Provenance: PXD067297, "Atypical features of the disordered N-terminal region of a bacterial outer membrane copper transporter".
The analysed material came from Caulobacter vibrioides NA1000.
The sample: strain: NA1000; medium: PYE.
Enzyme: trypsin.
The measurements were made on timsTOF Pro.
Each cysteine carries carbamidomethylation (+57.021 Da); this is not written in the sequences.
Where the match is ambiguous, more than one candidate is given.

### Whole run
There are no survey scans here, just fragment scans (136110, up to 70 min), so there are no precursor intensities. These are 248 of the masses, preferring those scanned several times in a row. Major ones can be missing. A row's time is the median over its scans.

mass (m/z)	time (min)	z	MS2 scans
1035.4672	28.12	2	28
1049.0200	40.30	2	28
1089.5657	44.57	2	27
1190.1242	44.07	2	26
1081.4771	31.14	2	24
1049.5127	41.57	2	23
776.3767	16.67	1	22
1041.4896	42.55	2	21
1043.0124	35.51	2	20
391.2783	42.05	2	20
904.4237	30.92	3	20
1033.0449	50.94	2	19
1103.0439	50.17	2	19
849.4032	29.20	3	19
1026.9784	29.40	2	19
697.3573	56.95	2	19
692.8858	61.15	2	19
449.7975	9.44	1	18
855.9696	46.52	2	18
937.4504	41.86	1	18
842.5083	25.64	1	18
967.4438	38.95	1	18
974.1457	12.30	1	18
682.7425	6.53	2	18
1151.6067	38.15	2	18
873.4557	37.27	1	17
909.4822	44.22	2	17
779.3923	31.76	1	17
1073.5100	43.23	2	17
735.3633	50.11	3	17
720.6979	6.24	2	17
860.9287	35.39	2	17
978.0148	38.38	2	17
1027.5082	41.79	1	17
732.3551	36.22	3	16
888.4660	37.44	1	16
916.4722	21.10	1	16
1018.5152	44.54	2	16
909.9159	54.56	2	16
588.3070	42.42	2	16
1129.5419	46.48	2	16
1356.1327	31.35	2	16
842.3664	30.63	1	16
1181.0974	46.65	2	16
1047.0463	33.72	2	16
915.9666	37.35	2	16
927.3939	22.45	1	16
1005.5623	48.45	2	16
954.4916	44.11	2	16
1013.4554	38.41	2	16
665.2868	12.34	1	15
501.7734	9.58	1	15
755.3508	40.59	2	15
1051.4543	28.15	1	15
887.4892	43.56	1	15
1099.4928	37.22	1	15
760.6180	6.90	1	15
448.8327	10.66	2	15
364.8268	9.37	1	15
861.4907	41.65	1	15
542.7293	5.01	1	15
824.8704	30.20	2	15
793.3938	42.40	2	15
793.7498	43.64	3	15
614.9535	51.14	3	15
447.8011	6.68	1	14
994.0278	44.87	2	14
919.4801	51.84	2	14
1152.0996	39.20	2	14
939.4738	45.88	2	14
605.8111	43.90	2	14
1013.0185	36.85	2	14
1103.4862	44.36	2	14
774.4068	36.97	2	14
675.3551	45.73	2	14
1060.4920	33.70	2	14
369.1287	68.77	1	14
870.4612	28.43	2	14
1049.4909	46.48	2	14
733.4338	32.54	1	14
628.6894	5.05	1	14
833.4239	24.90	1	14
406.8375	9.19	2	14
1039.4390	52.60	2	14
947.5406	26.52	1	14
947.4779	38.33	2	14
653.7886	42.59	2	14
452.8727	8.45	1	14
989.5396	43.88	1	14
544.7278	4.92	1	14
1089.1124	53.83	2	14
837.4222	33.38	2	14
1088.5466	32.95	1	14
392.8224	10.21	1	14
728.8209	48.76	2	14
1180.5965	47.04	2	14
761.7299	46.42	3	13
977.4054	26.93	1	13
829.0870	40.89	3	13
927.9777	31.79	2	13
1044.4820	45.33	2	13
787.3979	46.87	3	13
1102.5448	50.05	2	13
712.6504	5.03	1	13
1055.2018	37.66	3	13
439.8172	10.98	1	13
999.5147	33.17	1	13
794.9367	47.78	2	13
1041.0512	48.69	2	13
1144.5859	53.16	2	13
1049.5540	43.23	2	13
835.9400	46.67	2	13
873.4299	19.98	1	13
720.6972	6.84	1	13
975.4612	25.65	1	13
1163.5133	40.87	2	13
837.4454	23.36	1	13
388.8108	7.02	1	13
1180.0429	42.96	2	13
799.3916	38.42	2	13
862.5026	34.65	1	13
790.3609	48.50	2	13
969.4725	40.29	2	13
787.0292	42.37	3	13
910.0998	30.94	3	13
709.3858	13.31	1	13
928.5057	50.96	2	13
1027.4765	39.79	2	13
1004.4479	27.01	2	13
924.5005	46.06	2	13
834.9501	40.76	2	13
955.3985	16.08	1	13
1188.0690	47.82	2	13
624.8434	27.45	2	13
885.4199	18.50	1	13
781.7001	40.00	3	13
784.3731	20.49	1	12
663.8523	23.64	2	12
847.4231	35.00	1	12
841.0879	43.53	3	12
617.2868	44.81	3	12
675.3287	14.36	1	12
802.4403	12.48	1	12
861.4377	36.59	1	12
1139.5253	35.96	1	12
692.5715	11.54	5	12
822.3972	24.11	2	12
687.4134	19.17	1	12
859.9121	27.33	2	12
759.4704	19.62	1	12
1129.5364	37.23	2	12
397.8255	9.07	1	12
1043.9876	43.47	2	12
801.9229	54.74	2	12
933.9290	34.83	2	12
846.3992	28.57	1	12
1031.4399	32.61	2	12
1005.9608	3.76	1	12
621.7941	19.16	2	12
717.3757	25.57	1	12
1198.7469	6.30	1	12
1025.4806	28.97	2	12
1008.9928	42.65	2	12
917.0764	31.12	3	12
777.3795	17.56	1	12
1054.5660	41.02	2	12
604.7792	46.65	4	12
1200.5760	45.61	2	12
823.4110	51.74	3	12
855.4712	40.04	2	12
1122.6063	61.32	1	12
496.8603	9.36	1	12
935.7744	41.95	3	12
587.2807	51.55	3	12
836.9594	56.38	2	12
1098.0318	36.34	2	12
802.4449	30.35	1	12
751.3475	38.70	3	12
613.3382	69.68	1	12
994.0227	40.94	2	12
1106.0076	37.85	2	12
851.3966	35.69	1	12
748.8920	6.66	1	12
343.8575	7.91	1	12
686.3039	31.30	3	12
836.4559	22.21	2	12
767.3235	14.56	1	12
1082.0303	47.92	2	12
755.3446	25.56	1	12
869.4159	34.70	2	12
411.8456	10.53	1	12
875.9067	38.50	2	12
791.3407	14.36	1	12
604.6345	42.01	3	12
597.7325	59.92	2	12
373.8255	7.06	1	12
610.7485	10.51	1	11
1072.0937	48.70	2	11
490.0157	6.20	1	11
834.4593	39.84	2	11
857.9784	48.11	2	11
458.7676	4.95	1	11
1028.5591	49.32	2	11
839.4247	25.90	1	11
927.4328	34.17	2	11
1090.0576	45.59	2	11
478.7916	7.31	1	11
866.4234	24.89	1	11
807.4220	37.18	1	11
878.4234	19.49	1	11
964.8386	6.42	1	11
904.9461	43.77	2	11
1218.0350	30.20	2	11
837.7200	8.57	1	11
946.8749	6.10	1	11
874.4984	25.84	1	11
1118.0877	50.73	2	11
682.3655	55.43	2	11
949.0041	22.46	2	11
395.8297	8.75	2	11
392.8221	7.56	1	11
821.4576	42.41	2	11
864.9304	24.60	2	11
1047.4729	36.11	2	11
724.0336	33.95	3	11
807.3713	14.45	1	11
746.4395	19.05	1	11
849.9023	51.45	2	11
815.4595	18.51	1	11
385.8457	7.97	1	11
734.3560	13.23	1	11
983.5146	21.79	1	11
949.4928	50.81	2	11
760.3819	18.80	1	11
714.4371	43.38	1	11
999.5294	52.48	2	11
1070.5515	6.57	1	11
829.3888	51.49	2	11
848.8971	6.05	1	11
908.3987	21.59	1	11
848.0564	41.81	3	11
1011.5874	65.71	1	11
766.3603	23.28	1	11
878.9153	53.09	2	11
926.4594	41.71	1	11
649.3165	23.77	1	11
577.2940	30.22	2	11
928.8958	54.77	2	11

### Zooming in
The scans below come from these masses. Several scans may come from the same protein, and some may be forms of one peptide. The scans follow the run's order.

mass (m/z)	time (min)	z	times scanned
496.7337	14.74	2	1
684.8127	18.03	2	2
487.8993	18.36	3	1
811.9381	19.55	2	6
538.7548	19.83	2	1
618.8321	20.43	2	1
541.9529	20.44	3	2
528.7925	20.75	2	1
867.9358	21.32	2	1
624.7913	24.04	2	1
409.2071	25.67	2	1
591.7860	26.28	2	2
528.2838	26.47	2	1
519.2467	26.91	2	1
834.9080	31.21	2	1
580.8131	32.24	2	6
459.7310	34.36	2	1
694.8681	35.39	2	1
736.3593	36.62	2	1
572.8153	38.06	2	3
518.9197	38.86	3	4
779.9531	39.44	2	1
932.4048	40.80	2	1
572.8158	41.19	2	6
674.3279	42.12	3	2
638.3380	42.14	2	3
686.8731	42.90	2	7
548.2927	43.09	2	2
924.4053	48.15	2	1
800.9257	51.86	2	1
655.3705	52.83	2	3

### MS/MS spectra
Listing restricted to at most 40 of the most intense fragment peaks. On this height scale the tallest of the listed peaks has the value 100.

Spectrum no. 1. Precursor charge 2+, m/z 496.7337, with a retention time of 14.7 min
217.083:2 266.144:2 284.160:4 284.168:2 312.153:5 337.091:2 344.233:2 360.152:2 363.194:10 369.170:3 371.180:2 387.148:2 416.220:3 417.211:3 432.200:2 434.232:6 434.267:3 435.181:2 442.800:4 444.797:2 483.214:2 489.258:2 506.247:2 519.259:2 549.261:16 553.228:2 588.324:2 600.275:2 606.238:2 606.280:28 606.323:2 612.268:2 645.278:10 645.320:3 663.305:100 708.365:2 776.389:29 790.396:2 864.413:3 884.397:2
Peaks accounted for: y3 = 363.19, y4 = 434.23, y5 = 549.26, y6 = 606.28, y7 = 663.31, y8 = 776.39, b2 = 217.08, y4-18 = 416.22, y4-17 = 417.21, b3-18 = 312.15, b4-18 = 369.17, b7-18 = 612.27
What it could be:
- ESLGGDASTR | confident
Source protein: N-acetylmuramate/N-acetylglucosamine kinase (amgK, Q9A2M2)

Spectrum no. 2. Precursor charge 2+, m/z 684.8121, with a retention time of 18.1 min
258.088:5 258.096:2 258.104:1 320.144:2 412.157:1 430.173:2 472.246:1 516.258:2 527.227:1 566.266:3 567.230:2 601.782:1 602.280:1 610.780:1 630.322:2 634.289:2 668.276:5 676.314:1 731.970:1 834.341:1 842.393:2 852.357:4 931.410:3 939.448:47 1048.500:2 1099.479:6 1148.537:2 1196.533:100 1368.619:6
Peaks accounted for: y4 = 472.25, y6 = 630.32, y8 = 842.39, y9 = 939.45, y10 = 1099.48, y11 = 1196.53, y12^2 = 634.29, b4 = 430.17, b5 = 527.23, precursor = 1368.62, internal-PC = 258.09
What it could be:
- TAPCPPDASPAER | confident
Source protein: N-acetylmuramate/N-acetylglucosamine kinase (amgK, Q9A2M2)

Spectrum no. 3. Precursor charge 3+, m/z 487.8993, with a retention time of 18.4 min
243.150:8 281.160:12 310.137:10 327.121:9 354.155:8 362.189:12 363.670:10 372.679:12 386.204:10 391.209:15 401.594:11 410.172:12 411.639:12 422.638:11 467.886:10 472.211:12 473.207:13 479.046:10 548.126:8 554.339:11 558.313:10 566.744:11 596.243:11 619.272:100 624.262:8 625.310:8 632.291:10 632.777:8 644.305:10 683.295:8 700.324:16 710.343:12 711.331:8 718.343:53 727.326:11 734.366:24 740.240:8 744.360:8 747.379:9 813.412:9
Peaks accounted for: y3 = 472.21, y4 = 619.27, y4^2 = 310.14, y5 = 718.34, b4 = 386.20, b8 = 744.36, b8^2 = 372.68, b12^2 = 644.31, b8-17 = 727.33, b8-18^2 = 363.67
What it could be:
- AKGEADATVFCHR | probable
Source protein: N-acetylmuramate/N-acetylglucosamine kinase (amgK, Q9A2M2)

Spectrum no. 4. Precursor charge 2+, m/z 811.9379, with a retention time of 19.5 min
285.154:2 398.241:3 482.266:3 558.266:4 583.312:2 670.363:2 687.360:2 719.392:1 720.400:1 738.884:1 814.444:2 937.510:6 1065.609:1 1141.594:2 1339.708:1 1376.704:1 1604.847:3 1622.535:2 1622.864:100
Peaks accounted for: y4 = 482.27, y5 = 583.31, y9 = 937.51, y10 = 1065.61, y13^2 = 719.39, b3 = 285.15, b4 = 398.24, b5 = 558.27, b11 = 1141.59, b14^2 = 738.88, precursor = 1622.86
What it could be:
- GQVLCKPGSITPHTK | confident
Source protein: Elongation factor Tu (tufA, Q99QM0)

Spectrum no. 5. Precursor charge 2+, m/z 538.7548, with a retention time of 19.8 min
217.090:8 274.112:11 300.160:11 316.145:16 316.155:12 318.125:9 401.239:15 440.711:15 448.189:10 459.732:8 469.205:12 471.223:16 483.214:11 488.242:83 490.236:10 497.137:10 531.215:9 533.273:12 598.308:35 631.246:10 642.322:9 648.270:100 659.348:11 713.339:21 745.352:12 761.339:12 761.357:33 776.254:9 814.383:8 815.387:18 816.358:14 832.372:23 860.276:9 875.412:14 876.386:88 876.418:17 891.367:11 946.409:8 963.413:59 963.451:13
Peaks accounted for: y4 = 488.24, y5 = 648.27, y6 = 761.36, y7 = 876.39, y8 = 963.41, b3 = 316.16, y4-17 = 471.22, y5-17 = 631.25
What it could be:
- ISDLCPSRE | confident
Source protein: Endonuclease III (nth, A0A0H3CCN1)

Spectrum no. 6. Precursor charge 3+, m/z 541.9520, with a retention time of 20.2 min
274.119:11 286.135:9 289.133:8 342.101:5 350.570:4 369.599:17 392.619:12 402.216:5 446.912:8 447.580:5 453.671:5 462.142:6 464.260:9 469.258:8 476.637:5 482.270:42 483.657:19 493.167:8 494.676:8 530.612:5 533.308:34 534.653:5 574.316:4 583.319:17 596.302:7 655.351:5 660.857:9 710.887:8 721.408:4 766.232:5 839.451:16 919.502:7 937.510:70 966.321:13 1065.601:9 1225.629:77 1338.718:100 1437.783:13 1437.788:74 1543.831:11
Relative to scan 4, this peptide measures about 0.97 Da heavier. Shared peaks include scan 4's y4, y5, y9 and y10.
Peaks accounted for: y4 = 482.27, y5 = 583.32, y9 = 937.51, y9^2 = 469.26, y10 = 1065.60, y10^2 = 533.31, y11 = 1225.63, y12 = 1338.72, y12^3 = 446.91, y13 = 1437.79, y4-18 = 464.26, y9-18 = 919.50, y12-18^2 = 660.86, y13-17^2 = 710.89, internal-CK = 289.13, internal-LCK = 402.22
What it could be:
- GQ(deam)VLCKPGSITPHTK | probable
Source protein: Elongation factor Tu (tufA, Q99QM0)

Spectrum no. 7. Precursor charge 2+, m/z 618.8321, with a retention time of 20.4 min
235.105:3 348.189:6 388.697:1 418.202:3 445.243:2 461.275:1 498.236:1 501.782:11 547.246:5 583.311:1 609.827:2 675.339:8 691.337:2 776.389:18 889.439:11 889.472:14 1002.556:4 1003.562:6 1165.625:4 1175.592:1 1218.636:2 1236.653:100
Peaks accounted for: y4 = 418.20, y5 = 547.25, y6 = 675.34, y7 = 776.39, y7^2 = 388.70, y8 = 889.47, y8^2 = 445.24, y9 = 1002.56, y9^2 = 501.78, y10 = 1165.63, y10^2 = 583.31, b2 = 235.11, b3 = 348.19, b4 = 461.28, precursor-18^2 = 609.83, precursor = 1236.65
What it could be:
- AYILTKEEGGR | confident
Source protein: Elongation factor Tu (tufA, Q99QM0)

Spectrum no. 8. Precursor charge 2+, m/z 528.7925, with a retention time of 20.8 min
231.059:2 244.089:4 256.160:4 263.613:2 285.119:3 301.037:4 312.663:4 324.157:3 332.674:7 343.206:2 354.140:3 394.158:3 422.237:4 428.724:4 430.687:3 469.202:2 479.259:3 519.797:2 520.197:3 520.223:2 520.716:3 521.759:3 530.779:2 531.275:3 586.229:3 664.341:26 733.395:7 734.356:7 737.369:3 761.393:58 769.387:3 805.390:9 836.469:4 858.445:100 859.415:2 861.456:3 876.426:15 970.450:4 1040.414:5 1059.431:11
Peaks accounted for: y5 = 664.34, y5^2 = 332.67, y6 = 761.39, y7 = 858.45, y8^2 = 479.26, y5-17^2 = 324.16
What it could be:
- VVPPPYQTR | probable
Source protein: Endonuclease III (nth, A0A0H3CCN1)

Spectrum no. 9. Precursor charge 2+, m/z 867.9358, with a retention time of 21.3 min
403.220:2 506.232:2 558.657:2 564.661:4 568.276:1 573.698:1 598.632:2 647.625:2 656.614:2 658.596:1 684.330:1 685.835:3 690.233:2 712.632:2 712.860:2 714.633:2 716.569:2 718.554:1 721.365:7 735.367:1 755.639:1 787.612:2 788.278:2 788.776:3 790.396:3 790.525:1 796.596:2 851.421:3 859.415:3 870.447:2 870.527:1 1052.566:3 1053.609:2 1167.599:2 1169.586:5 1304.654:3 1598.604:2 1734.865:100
Peaks accounted for: y9 = 1052.57, y10 = 1167.60, y11 = 1304.65, y12^2 = 721.37, b5 = 568.28, y12-17^2 = 712.86, precursor-17^2 = 859.42, precursor = 1734.87
What it could be:
- GVHHHDVSTITTQFR | probable
Source protein: GTP cyclohydrolase 1 (folE, Q9AAY3)

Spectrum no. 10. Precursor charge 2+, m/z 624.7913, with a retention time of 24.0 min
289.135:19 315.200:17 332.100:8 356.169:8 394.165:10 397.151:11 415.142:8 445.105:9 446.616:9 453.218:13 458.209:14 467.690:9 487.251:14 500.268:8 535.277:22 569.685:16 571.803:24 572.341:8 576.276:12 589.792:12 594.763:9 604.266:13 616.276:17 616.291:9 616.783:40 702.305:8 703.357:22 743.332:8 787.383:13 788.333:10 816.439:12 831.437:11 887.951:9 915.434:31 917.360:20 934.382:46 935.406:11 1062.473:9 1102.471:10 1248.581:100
Peaks accounted for: y3 = 315.20, y5 = 487.25, y7 = 787.38, y9 = 915.43, b8 = 934.38, b8^2 = 467.69, b10 = 1102.47, precursor-17^2 = 616.28, precursor = 1248.58
What it could be:
- WFAGYHGDPAK | confident
Source protein: GTP cyclohydrolase 1 (folE, Q9AAY3)

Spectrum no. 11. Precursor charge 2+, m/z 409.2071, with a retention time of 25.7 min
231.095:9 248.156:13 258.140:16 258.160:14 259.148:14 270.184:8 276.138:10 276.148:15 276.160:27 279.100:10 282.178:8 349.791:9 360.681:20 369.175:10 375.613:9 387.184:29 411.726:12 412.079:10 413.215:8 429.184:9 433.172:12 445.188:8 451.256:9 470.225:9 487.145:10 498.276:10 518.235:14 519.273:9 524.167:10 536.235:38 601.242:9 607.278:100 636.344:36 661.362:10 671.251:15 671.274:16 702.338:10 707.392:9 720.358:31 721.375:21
Peaks accounted for: y2 = 276.16, y4 = 536.24, y5 = 607.28, y6 = 720.36, y6^2 = 360.68, b3 = 282.18, b4 = 413.22, y2-18 = 258.14, y3-18 = 387.18, y4-18 = 518.24, y6-18 = 702.34
What it could be:
- PIAMEEK | confident
Source protein: Elongation factor Tu (tufA, Q99QM0)

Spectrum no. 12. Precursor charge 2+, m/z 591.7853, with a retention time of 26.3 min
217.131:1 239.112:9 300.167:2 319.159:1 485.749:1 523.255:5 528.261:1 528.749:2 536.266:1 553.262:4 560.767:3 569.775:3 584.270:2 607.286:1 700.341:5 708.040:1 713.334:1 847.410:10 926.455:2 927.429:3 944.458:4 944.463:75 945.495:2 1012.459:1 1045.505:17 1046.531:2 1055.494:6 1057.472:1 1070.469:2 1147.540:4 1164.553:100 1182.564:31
Peaks accounted for: y4 = 553.26, y5 = 700.34, y6 = 847.41, y7 = 944.46, y8 = 1045.51, y8^2 = 523.26, b2 = 239.11, y7-18 = 926.46, y7-17 = 927.43, b6-18 = 713.33, precursor = 1182.56, internal-PFFTN = 607.29
What it could be:
- HTPFFTNYR | confident
Source protein: Elongation factor Tu (tufA, Q99QM0)

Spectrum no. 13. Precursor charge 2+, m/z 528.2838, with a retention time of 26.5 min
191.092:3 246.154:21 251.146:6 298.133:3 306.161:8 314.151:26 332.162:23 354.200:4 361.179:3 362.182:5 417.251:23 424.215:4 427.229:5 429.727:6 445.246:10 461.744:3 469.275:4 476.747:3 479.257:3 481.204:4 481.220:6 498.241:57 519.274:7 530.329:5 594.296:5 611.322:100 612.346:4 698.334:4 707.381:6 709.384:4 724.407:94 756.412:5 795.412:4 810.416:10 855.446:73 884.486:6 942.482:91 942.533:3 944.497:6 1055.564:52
Peaks accounted for: y2 = 246.15, y3 = 361.18, y4 = 498.24, y5 = 611.32, y5^2 = 306.16, y6 = 724.41, y7 = 855.45, y8 = 942.48, b3 = 332.16, b4 = 445.25, b7 = 810.42, y4-17 = 481.22, y5-17 = 594.30, y6-17 = 707.38, y6-17^2 = 354.20, b3-18 = 314.15, b4-18 = 427.23, a4 = 417.25, precursor-18^2 = 519.27, precursor = 1055.56, internal-LLHD = 479.26
What it could be:
- LSMLLHDAR | confident
Source protein: N-acetylmuramate/N-acetylglucosamine kinase (amgK, Q9A2M2)

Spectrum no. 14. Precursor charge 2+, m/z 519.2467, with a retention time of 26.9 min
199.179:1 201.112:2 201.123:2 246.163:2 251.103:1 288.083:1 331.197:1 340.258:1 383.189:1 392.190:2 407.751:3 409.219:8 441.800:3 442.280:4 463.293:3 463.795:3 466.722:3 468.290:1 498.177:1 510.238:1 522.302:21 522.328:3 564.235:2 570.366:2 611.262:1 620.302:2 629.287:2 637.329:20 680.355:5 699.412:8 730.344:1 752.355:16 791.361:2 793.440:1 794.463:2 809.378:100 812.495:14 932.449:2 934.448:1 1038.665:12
Peaks accounted for: y3 = 409.22, y4 = 522.30, y5 = 637.33, y6 = 752.36, y7 = 809.38, y3-17 = 392.19, y5-17 = 620.30, y7-18 = 791.36, b5-18 = 498.18, b6-18 = 611.26, a2 = 201.12, precursor-18^2 = 510.24, internal-GDD = 288.08
What it could be:
- DLGDDLYAR | confident
Source protein: N-acetylmuramate/N-acetylglucosamine kinase (amgK, Q9A2M2)

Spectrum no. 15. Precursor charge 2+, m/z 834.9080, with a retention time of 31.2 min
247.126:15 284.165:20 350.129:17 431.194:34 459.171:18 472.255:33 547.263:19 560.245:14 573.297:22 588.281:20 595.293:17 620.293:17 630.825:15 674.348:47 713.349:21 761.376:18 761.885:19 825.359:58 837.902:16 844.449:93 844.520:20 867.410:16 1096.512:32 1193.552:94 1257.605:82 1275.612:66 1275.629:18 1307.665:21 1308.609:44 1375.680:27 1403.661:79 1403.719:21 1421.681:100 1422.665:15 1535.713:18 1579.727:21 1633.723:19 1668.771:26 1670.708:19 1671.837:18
Peaks accounted for: y2 = 247.13, y7 = 825.36, y10 = 1096.51, b5 = 573.30, b6 = 674.35, b8 = 844.45, b12 = 1275.61, b14^2 = 761.38, b7-18 = 713.35, b12-18 = 1257.61
What it could be:
- RTDVTTGITQDSFVE | confident
Source protein: Periplasmic multidrug efflux lipoprotein (CCNA_01261, A0A0H3C6X3)

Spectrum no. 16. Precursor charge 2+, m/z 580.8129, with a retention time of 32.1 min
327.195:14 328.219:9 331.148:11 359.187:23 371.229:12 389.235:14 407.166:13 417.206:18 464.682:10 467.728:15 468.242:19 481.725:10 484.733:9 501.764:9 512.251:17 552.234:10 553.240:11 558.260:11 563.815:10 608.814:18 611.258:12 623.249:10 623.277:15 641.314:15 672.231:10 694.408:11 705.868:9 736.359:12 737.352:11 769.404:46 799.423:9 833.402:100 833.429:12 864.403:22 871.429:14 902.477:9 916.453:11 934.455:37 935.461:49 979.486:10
Peaks accounted for: y4 = 552.23, y5 = 623.28, y6 = 736.36, y7 = 833.40, y7^2 = 417.21, y8 = 934.46, y8^2 = 467.73, b3 = 328.22, y7-64 = 769.40, y8-18 = 916.45, internal-PIAM(ox)E = 558.26
What it could be:
- LITPIAM(ox)EEK | confident
Source protein: Elongation factor Tu (tufA, Q99QM0)

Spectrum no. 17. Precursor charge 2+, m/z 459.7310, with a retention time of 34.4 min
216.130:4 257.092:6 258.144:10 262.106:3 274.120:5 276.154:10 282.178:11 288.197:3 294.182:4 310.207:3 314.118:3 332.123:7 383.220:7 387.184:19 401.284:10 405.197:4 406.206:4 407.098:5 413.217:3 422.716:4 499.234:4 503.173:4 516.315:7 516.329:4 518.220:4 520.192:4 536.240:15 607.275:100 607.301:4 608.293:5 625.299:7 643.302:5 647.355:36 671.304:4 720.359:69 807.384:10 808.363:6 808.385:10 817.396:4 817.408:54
Compared with scan 11, the neutral mass is about 101.05 Da heavier. Recurring here: scan 11's y2, y4, y5 and y6.
Peaks accounted for: y2 = 276.15, y3 = 405.20, y4 = 536.24, y5 = 607.28, y6 = 720.36, y7 = 817.41, b6 = 643.30, y2-18 = 258.14, y3-18 = 387.18, y4-18 = 518.22, b3-18 = 294.18, b6-18 = 625.30, internal-PIA = 282.18, internal-PIAMEE = 671.30
What it could be:
- TPIAMEEK | confident
Source protein: Elongation factor Tu (tufA, Q99QM0)

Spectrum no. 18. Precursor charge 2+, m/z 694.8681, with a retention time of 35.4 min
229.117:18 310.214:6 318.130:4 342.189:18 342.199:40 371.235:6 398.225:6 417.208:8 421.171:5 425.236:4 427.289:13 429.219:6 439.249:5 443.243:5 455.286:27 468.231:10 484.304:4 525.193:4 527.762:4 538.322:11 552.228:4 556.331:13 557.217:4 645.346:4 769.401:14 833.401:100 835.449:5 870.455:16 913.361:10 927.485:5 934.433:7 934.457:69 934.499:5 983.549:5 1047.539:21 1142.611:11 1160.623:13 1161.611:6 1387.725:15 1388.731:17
Against scan 16, this peptide measures about 228.11 Da heavier. Shared peaks include scan 16's y4, y7, y7^2 and y8. Shifted by that mass: scan 16's b3 to 556.33 (b5 here).
Peaks accounted for: y4 = 552.23, y7 = 833.40, y7^2 = 417.21, y8 = 934.46, y9 = 1047.54, y10 = 1160.62, y11^2 = 645.35, b2 = 229.12, b3 = 342.20, b4 = 455.29, b5 = 556.33, y8-64 = 870.46, y10-18 = 1142.61, b5-18 = 538.32, a4 = 427.29, precursor = 1388.73, internal-PIAM(ox) = 429.22
What it could be:
- VELITPIAM(ox)EEK | confident
Source protein: Elongation factor Tu (tufA, Q99QM0)

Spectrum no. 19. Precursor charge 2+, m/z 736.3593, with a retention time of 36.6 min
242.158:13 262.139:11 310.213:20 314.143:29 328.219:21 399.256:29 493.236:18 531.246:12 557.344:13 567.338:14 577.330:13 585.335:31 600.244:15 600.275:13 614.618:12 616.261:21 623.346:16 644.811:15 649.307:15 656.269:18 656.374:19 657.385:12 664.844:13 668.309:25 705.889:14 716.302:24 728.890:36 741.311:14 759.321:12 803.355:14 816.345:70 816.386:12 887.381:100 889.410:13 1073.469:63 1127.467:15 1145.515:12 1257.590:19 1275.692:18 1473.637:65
Peaks accounted for: y6 = 759.32, y7 = 816.35, y8 = 887.38, y9 = 1073.47, y11 = 1257.59, b3 = 328.22, b4 = 399.26, b5 = 585.34, b6 = 656.37, y6-18 = 741.31, y10-17 = 1127.47, b3-18 = 310.21, a5 = 557.34
What it could be:
- TLLAWAGDNPERE | confident
Source protein: GTP cyclohydrolase 1 (folE, Q9AAY3)

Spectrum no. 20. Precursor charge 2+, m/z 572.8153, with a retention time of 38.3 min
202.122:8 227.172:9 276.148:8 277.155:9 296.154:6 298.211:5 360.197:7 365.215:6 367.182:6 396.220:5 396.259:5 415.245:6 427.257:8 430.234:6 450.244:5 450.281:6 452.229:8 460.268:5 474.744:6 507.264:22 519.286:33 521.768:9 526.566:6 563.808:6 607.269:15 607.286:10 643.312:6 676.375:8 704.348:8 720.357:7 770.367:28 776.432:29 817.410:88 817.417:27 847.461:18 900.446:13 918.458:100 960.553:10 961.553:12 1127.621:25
Against scan 16, this peptide measures about 16.00 Da lighter. Moved by the same mass: scan 16's y5 to 607.27, y6 to 720.36, y7 to 817.41, y8 to 918.46.
Peaks accounted for: y5 = 607.27, y6 = 720.36, y7 = 817.41, y8 = 918.46, b2 = 227.17, y8-18 = 900.45, y9-18^2 = 507.26, precursor-18^2 = 563.81
What it could be:
- LITPIAMEEK | probable
Source protein: Elongation factor Tu (tufA, Q99QM0)

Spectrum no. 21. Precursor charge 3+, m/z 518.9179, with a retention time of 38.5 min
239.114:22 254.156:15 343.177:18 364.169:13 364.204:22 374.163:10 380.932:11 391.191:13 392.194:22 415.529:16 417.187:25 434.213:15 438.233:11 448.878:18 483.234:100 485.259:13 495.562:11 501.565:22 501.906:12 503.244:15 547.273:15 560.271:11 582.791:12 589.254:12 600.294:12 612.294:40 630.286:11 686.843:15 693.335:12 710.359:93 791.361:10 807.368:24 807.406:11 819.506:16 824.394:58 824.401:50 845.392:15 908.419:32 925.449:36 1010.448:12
Peaks accounted for: y3 = 391.19, y5 = 710.36, y6 = 824.40, y7 = 925.45, b2 = 239.11, b4 = 483.23, b7 = 845.39, y5-17 = 693.34, y6-17 = 807.37, y7-17 = 908.42, b5-18 = 612.29, internal-PFF = 392.19, internal-NYR = 434.21
What it could be:
- HTPFFTNYRPQF | confident
Source protein: Elongation factor Tu (tufA, Q99QM0)

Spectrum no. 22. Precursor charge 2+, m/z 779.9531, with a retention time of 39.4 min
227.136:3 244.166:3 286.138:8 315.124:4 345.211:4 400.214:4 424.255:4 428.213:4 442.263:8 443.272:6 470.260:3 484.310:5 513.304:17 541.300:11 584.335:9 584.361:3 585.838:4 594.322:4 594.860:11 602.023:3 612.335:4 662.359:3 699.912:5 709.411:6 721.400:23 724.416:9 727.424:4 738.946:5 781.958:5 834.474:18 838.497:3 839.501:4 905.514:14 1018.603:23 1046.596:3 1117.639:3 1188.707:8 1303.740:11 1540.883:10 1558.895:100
Peaks accounted for: y2 = 244.17, y3 = 345.21, y4 = 442.26, y5 = 513.30, y6 = 584.34, y7 = 721.40, y8 = 834.47, y9 = 905.51, y10 = 1018.60, y12 = 1188.71, y12^2 = 594.86, y13 = 1303.74, b5 = 428.21, b6 = 541.30, b9 = 838.50, b11 = 1046.60, b12 = 1117.64, y2-17 = 227.14, y4-18 = 424.26, y14-18^2 = 699.91, precursor = 1558.90, internal-IDG = 286.14, b9 13C = 839.50
What it could be:
- AAIDGLLAIHAAPTPK | confident
Source protein: N-acetylmuramate/N-acetylglucosamine kinase (amgK, Q9A2M2)

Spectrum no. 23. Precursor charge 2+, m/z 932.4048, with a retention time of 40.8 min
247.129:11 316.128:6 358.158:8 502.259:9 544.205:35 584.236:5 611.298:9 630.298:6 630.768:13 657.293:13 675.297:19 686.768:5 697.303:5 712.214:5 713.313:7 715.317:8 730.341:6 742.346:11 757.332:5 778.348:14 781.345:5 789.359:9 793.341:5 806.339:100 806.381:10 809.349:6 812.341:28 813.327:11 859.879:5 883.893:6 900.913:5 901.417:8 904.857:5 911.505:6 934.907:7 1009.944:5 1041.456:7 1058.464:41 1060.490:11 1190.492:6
Peaks accounted for: y2 = 247.13, y7 = 789.36, y10 = 1058.46, b6 = 675.30, b7 = 806.34, b5-18 = 544.21, b6-64 = 611.30, b6-18 = 657.29, b7-64 = 742.35, a7 = 778.35, internal-ELD = 358.16
What it could be:
- EGVEM(ox)IMPGDNAELDVE | probable
Source protein: Elongation factor Tu (tufA, Q99QM0)

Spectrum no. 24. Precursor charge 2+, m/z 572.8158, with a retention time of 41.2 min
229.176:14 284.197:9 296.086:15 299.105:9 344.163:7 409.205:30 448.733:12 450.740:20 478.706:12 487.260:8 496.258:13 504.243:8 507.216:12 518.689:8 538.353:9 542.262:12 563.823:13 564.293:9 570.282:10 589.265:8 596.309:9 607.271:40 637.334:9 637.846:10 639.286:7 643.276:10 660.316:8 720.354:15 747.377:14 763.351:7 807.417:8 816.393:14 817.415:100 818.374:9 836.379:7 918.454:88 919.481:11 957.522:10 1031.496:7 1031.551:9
The same precursor as scan 20, but 3 min later. Recurring here: scan 20's y5, y6, y7 and y8.
Peaks accounted for: y5 = 607.27, y6 = 720.35, y7 = 817.42, y7^2 = 409.21, y8 = 918.45, y9 = 1031.55, b5 = 538.35, y5-18 = 589.27, precursor-18^2 = 563.82, precursor-17^2 = 564.29, internal-PIAME = 542.26
What it could be:
- LITPIAMEEK | confident
Source protein: Elongation factor Tu (tufA, Q99QM0)

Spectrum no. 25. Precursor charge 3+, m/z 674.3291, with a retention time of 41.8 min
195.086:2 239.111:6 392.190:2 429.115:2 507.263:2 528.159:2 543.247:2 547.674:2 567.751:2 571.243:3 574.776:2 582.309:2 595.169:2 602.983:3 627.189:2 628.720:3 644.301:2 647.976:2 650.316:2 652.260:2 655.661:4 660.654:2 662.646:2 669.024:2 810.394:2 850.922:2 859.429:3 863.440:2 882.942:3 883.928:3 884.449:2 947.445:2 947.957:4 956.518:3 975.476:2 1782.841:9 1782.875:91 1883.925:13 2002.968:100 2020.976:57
Relative to scan 12, this peptide measures about 838.41 Da heavier. Recurring here: that scan's b2. Moved by the same mass: that scan's y7 to 1782.88 (y13 here), y8 to 1883.93 (y14 here).
Peaks accounted for: y7^2 = 507.26, y13 = 1782.88, y14 = 1883.93, b2 = 239.11, y13-18^2 = 882.94, precursor = 2020.98
What it could be:
- HTPFFTNYRPQFYFR | possible
Source protein: Elongation factor Tu (tufA, Q99QM0), if the peptide is right

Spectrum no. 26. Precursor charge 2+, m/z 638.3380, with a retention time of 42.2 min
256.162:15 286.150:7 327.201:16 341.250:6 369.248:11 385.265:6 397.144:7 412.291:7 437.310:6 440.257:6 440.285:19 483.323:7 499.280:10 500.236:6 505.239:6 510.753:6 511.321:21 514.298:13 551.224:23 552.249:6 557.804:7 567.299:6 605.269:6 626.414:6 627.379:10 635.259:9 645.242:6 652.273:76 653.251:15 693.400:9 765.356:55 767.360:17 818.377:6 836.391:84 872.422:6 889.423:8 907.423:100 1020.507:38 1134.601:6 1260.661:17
Peaks accounted for: y4 = 551.22, y5 = 652.27, y6 = 765.36, y7 = 836.39, y8 = 907.42, y9 = 1020.51, y9^2 = 510.75, y10^2 = 567.30, b3 = 256.16, b4 = 369.25, b5 = 440.29, b6 = 511.32, y7-18 = 818.38, y8-18 = 889.42, a4 = 341.25, a5 = 412.29, a6 = 483.32
What it could be:
- AALLAALTDTCR | confident
Source protein: YbjN domain-containing protein (CCNA_00867, A0A0H3C5S4)

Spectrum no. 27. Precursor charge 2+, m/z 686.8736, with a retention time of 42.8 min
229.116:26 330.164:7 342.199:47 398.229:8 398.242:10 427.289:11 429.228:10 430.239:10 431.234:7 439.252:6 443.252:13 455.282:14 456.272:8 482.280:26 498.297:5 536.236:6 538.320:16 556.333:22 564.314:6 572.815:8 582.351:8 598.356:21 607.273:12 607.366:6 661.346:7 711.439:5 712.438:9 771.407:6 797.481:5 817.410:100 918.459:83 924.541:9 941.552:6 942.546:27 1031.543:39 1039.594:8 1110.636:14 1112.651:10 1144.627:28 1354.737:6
Compared with scan 18, the neutral mass is about 15.99 Da lighter. Shared peaks include that scan's b2, b3, b4 and b5. Moved by the same mass: that scan's y4 to 536.24, y7 to 817.41, y8 to 918.46, y9 to 1031.54, y10 to 1144.63.
Peaks accounted for: y4 = 536.24, y5 = 607.27, y7 = 817.41, y8 = 918.46, y9 = 1031.54, y10 = 1144.63, y10^2 = 572.82, b2 = 229.12, b3 = 342.20, b4 = 455.28, b5 = 556.33, b5-18 = 538.32, a4 = 427.29
What it could be:
- VELITPIAMEEK | confident
Source protein: Elongation factor Tu (tufA, Q99QM0)

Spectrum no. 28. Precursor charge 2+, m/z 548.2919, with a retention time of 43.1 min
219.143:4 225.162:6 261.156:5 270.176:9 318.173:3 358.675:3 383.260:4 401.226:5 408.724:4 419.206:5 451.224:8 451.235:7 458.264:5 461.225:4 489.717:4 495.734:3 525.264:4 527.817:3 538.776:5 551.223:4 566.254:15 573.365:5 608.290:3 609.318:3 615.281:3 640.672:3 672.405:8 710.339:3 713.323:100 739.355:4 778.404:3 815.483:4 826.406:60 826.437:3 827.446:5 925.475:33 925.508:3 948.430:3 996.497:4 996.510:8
Peaks accounted for: y4 = 566.25, y5 = 713.32, y6 = 826.41, y7 = 925.48, y8 = 996.51, b4 = 383.26
What it could be:
- VAVLFDRFE | confident
Source protein: Endonuclease III (nth, A0A0H3CCN1)

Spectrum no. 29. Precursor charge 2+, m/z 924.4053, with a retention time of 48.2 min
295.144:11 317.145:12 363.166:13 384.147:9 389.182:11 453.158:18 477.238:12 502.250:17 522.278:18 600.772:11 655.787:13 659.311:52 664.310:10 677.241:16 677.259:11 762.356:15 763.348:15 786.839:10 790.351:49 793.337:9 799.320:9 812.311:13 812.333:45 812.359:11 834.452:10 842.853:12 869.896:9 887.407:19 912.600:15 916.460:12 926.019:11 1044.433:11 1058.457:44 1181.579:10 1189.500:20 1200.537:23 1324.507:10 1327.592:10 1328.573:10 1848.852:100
Against scan 23, this peptide measures about 16.00 Da lighter. Recurring here: scan 23's y10. Moved by the same mass: that scan's b6 to 659.31, b7 to 790.35.
Peaks accounted for: y10 = 1058.46, y11 = 1189.50, b6 = 659.31, b7 = 790.35, b8 = 887.41, a7 = 762.36
What it could be:
- EGVEMIMPGDNAELDVE | possible
Source protein: Elongation factor Tu (tufA, Q99QM0), if the peptide is right

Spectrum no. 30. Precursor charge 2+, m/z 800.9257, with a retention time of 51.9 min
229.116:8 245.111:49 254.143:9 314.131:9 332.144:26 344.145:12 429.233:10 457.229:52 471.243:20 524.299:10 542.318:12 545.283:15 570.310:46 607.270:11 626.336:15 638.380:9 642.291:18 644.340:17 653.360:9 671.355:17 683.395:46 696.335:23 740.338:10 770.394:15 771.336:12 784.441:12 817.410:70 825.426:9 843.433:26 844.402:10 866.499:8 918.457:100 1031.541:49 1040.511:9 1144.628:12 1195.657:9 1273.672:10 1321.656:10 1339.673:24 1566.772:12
Compared with scan 27, the neutral mass is about 228.10 Da heavier. The peaks in common include scan 27's y5, y7, y8, y9 and y10. Moved by the same mass: scan 27's b2 to 457.23 (b4 here), b3 to 570.31 (b5 here), b4 to 683.40 (b6 here), b5 to 784.44 (b7 here).
Peaks accounted for: y5 = 607.27, y7 = 817.41, y8 = 918.46, y9 = 1031.54, y10 = 1144.63, y11 = 1273.67, b2 = 229.12, b4 = 457.23, b5 = 570.31, b6 = 683.40, b7 = 784.44, a4 = 429.23, a5 = 542.32, internal-DVE = 344.15
What it could be:
- LDVELITPIAMEEK | confident
Source protein: Elongation factor Tu (tufA, Q99QM0)

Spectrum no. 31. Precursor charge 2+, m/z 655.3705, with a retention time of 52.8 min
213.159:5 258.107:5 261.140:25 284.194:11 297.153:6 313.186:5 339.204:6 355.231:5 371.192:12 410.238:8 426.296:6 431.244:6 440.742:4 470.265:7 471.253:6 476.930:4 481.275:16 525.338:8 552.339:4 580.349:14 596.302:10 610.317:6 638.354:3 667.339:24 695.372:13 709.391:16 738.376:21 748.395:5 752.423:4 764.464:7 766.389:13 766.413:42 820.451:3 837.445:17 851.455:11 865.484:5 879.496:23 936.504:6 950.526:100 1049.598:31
Peaks accounted for: y2 = 261.14, y4 = 431.24, b2 = 213.16, b3 = 284.19, b4 = 355.23, b5 = 470.27, b7 = 638.35, b8 = 709.39, b9 = 766.41, b10 = 879.50, b11 = 950.53, b12 = 1049.60, b9-18 = 748.40, internal-AAD = 258.11, internal-PAAG = 297.15, internal-AAGL = 313.19, internal-LAAD = 371.19, internal-PAAGL = 410.24, internal-PAAGLA = 481.28
What it could be:
- VLAADPAAGLAVLE | confident
Source protein: N-acetylmuramate/N-acetylglucosamine kinase (amgK, Q9A2M2)

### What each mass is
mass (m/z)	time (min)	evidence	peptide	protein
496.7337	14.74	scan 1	ESLGGDASTR	amgK
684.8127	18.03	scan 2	TAPCPPDASPAER	amgK
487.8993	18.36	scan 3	AKGEADATVFCHR	amgK
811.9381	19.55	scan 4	GQVLCKPGSITPHTK	tufA
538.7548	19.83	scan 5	ISDLCPSRE	nth
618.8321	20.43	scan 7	AYILTKEEGGR	tufA
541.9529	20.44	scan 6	GQ(deam)VLCKPGSITPHTK	tufA
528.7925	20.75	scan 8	VVPPPYQTR	nth
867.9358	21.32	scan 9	GVHHHDVSTITTQFR	folE
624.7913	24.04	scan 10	WFAGYHGDPAK	folE
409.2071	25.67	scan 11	PIAMEEK	tufA
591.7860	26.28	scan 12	HTPFFTNYR	tufA
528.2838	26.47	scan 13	LSMLLHDAR	amgK
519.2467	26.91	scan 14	DLGDDLYAR	amgK
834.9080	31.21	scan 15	RTDVTTGITQDSFVE	Periplasmic multidrug efflux lipoprotein (A0A0H3C6X3)
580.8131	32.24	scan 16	LITPIAM(ox)EEK	tufA
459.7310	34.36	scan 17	TPIAMEEK	tufA
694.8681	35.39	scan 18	VELITPIAM(ox)EEK	tufA
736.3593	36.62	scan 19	TLLAWAGDNPERE	folE
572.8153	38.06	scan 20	LITPIAMEEK	tufA
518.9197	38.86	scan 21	HTPFFTNYRPQF	tufA
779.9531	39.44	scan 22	AAIDGLLAIHAAPTPK	amgK
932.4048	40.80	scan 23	EGVEM(ox)IMPGDNAELDVE	tufA
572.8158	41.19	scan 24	LITPIAMEEK	tufA
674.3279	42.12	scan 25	HTPFFTNYRPQFYFR (uncertain)	tufA, if the peptide is right
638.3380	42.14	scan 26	AALLAALTDTCR	YbjN domain-containing protein (A0A0H3C5S4)
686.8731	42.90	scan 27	VELITPIAMEEK	tufA
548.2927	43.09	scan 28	VAVLFDRFE	nth
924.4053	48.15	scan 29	EGVEMIMPGDNAELDVE (uncertain)	tufA, if the peptide is right
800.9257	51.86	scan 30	LDVELITPIAMEEK	tufA
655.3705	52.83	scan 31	VLAADPAAGLAVLE	amgK

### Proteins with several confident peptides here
- Scans 1, 2, 3, 13, 14, 22 and 31: 7 peptides of N-acetylmuramate/N-acetylglucosamine kinase (amgK, Q9A2M2). These scans cover residues 26-35, 58-70, 106-128, 142-157, 212-224 and 260-268 of its 363 residues.
- Scans 4, 6, 7, 11, 12, 16, 17, 18, 20, 21, 23, 24, 27 and 30: 10 peptides of Elongation factor Tu (tufA, Q99QM0). These scans cover residues 292-306, 311-333 and 348-374 of its 396 residues. Scans 25 and 29 may belong here too.
- Scans 5, 8 and 28: 3 peptides of Endonuclease III (nth, A0A0H3CCN1). These scans cover residues 35-43, 195-203 and 228-236 of its 241 residues.
- Scans 9, 10 and 19: 3 peptides of GTP cyclohydrolase 1 (folE, Q9AAY3). These scans cover residues 38-50, 66-76 and 179-193 of its 212 residues.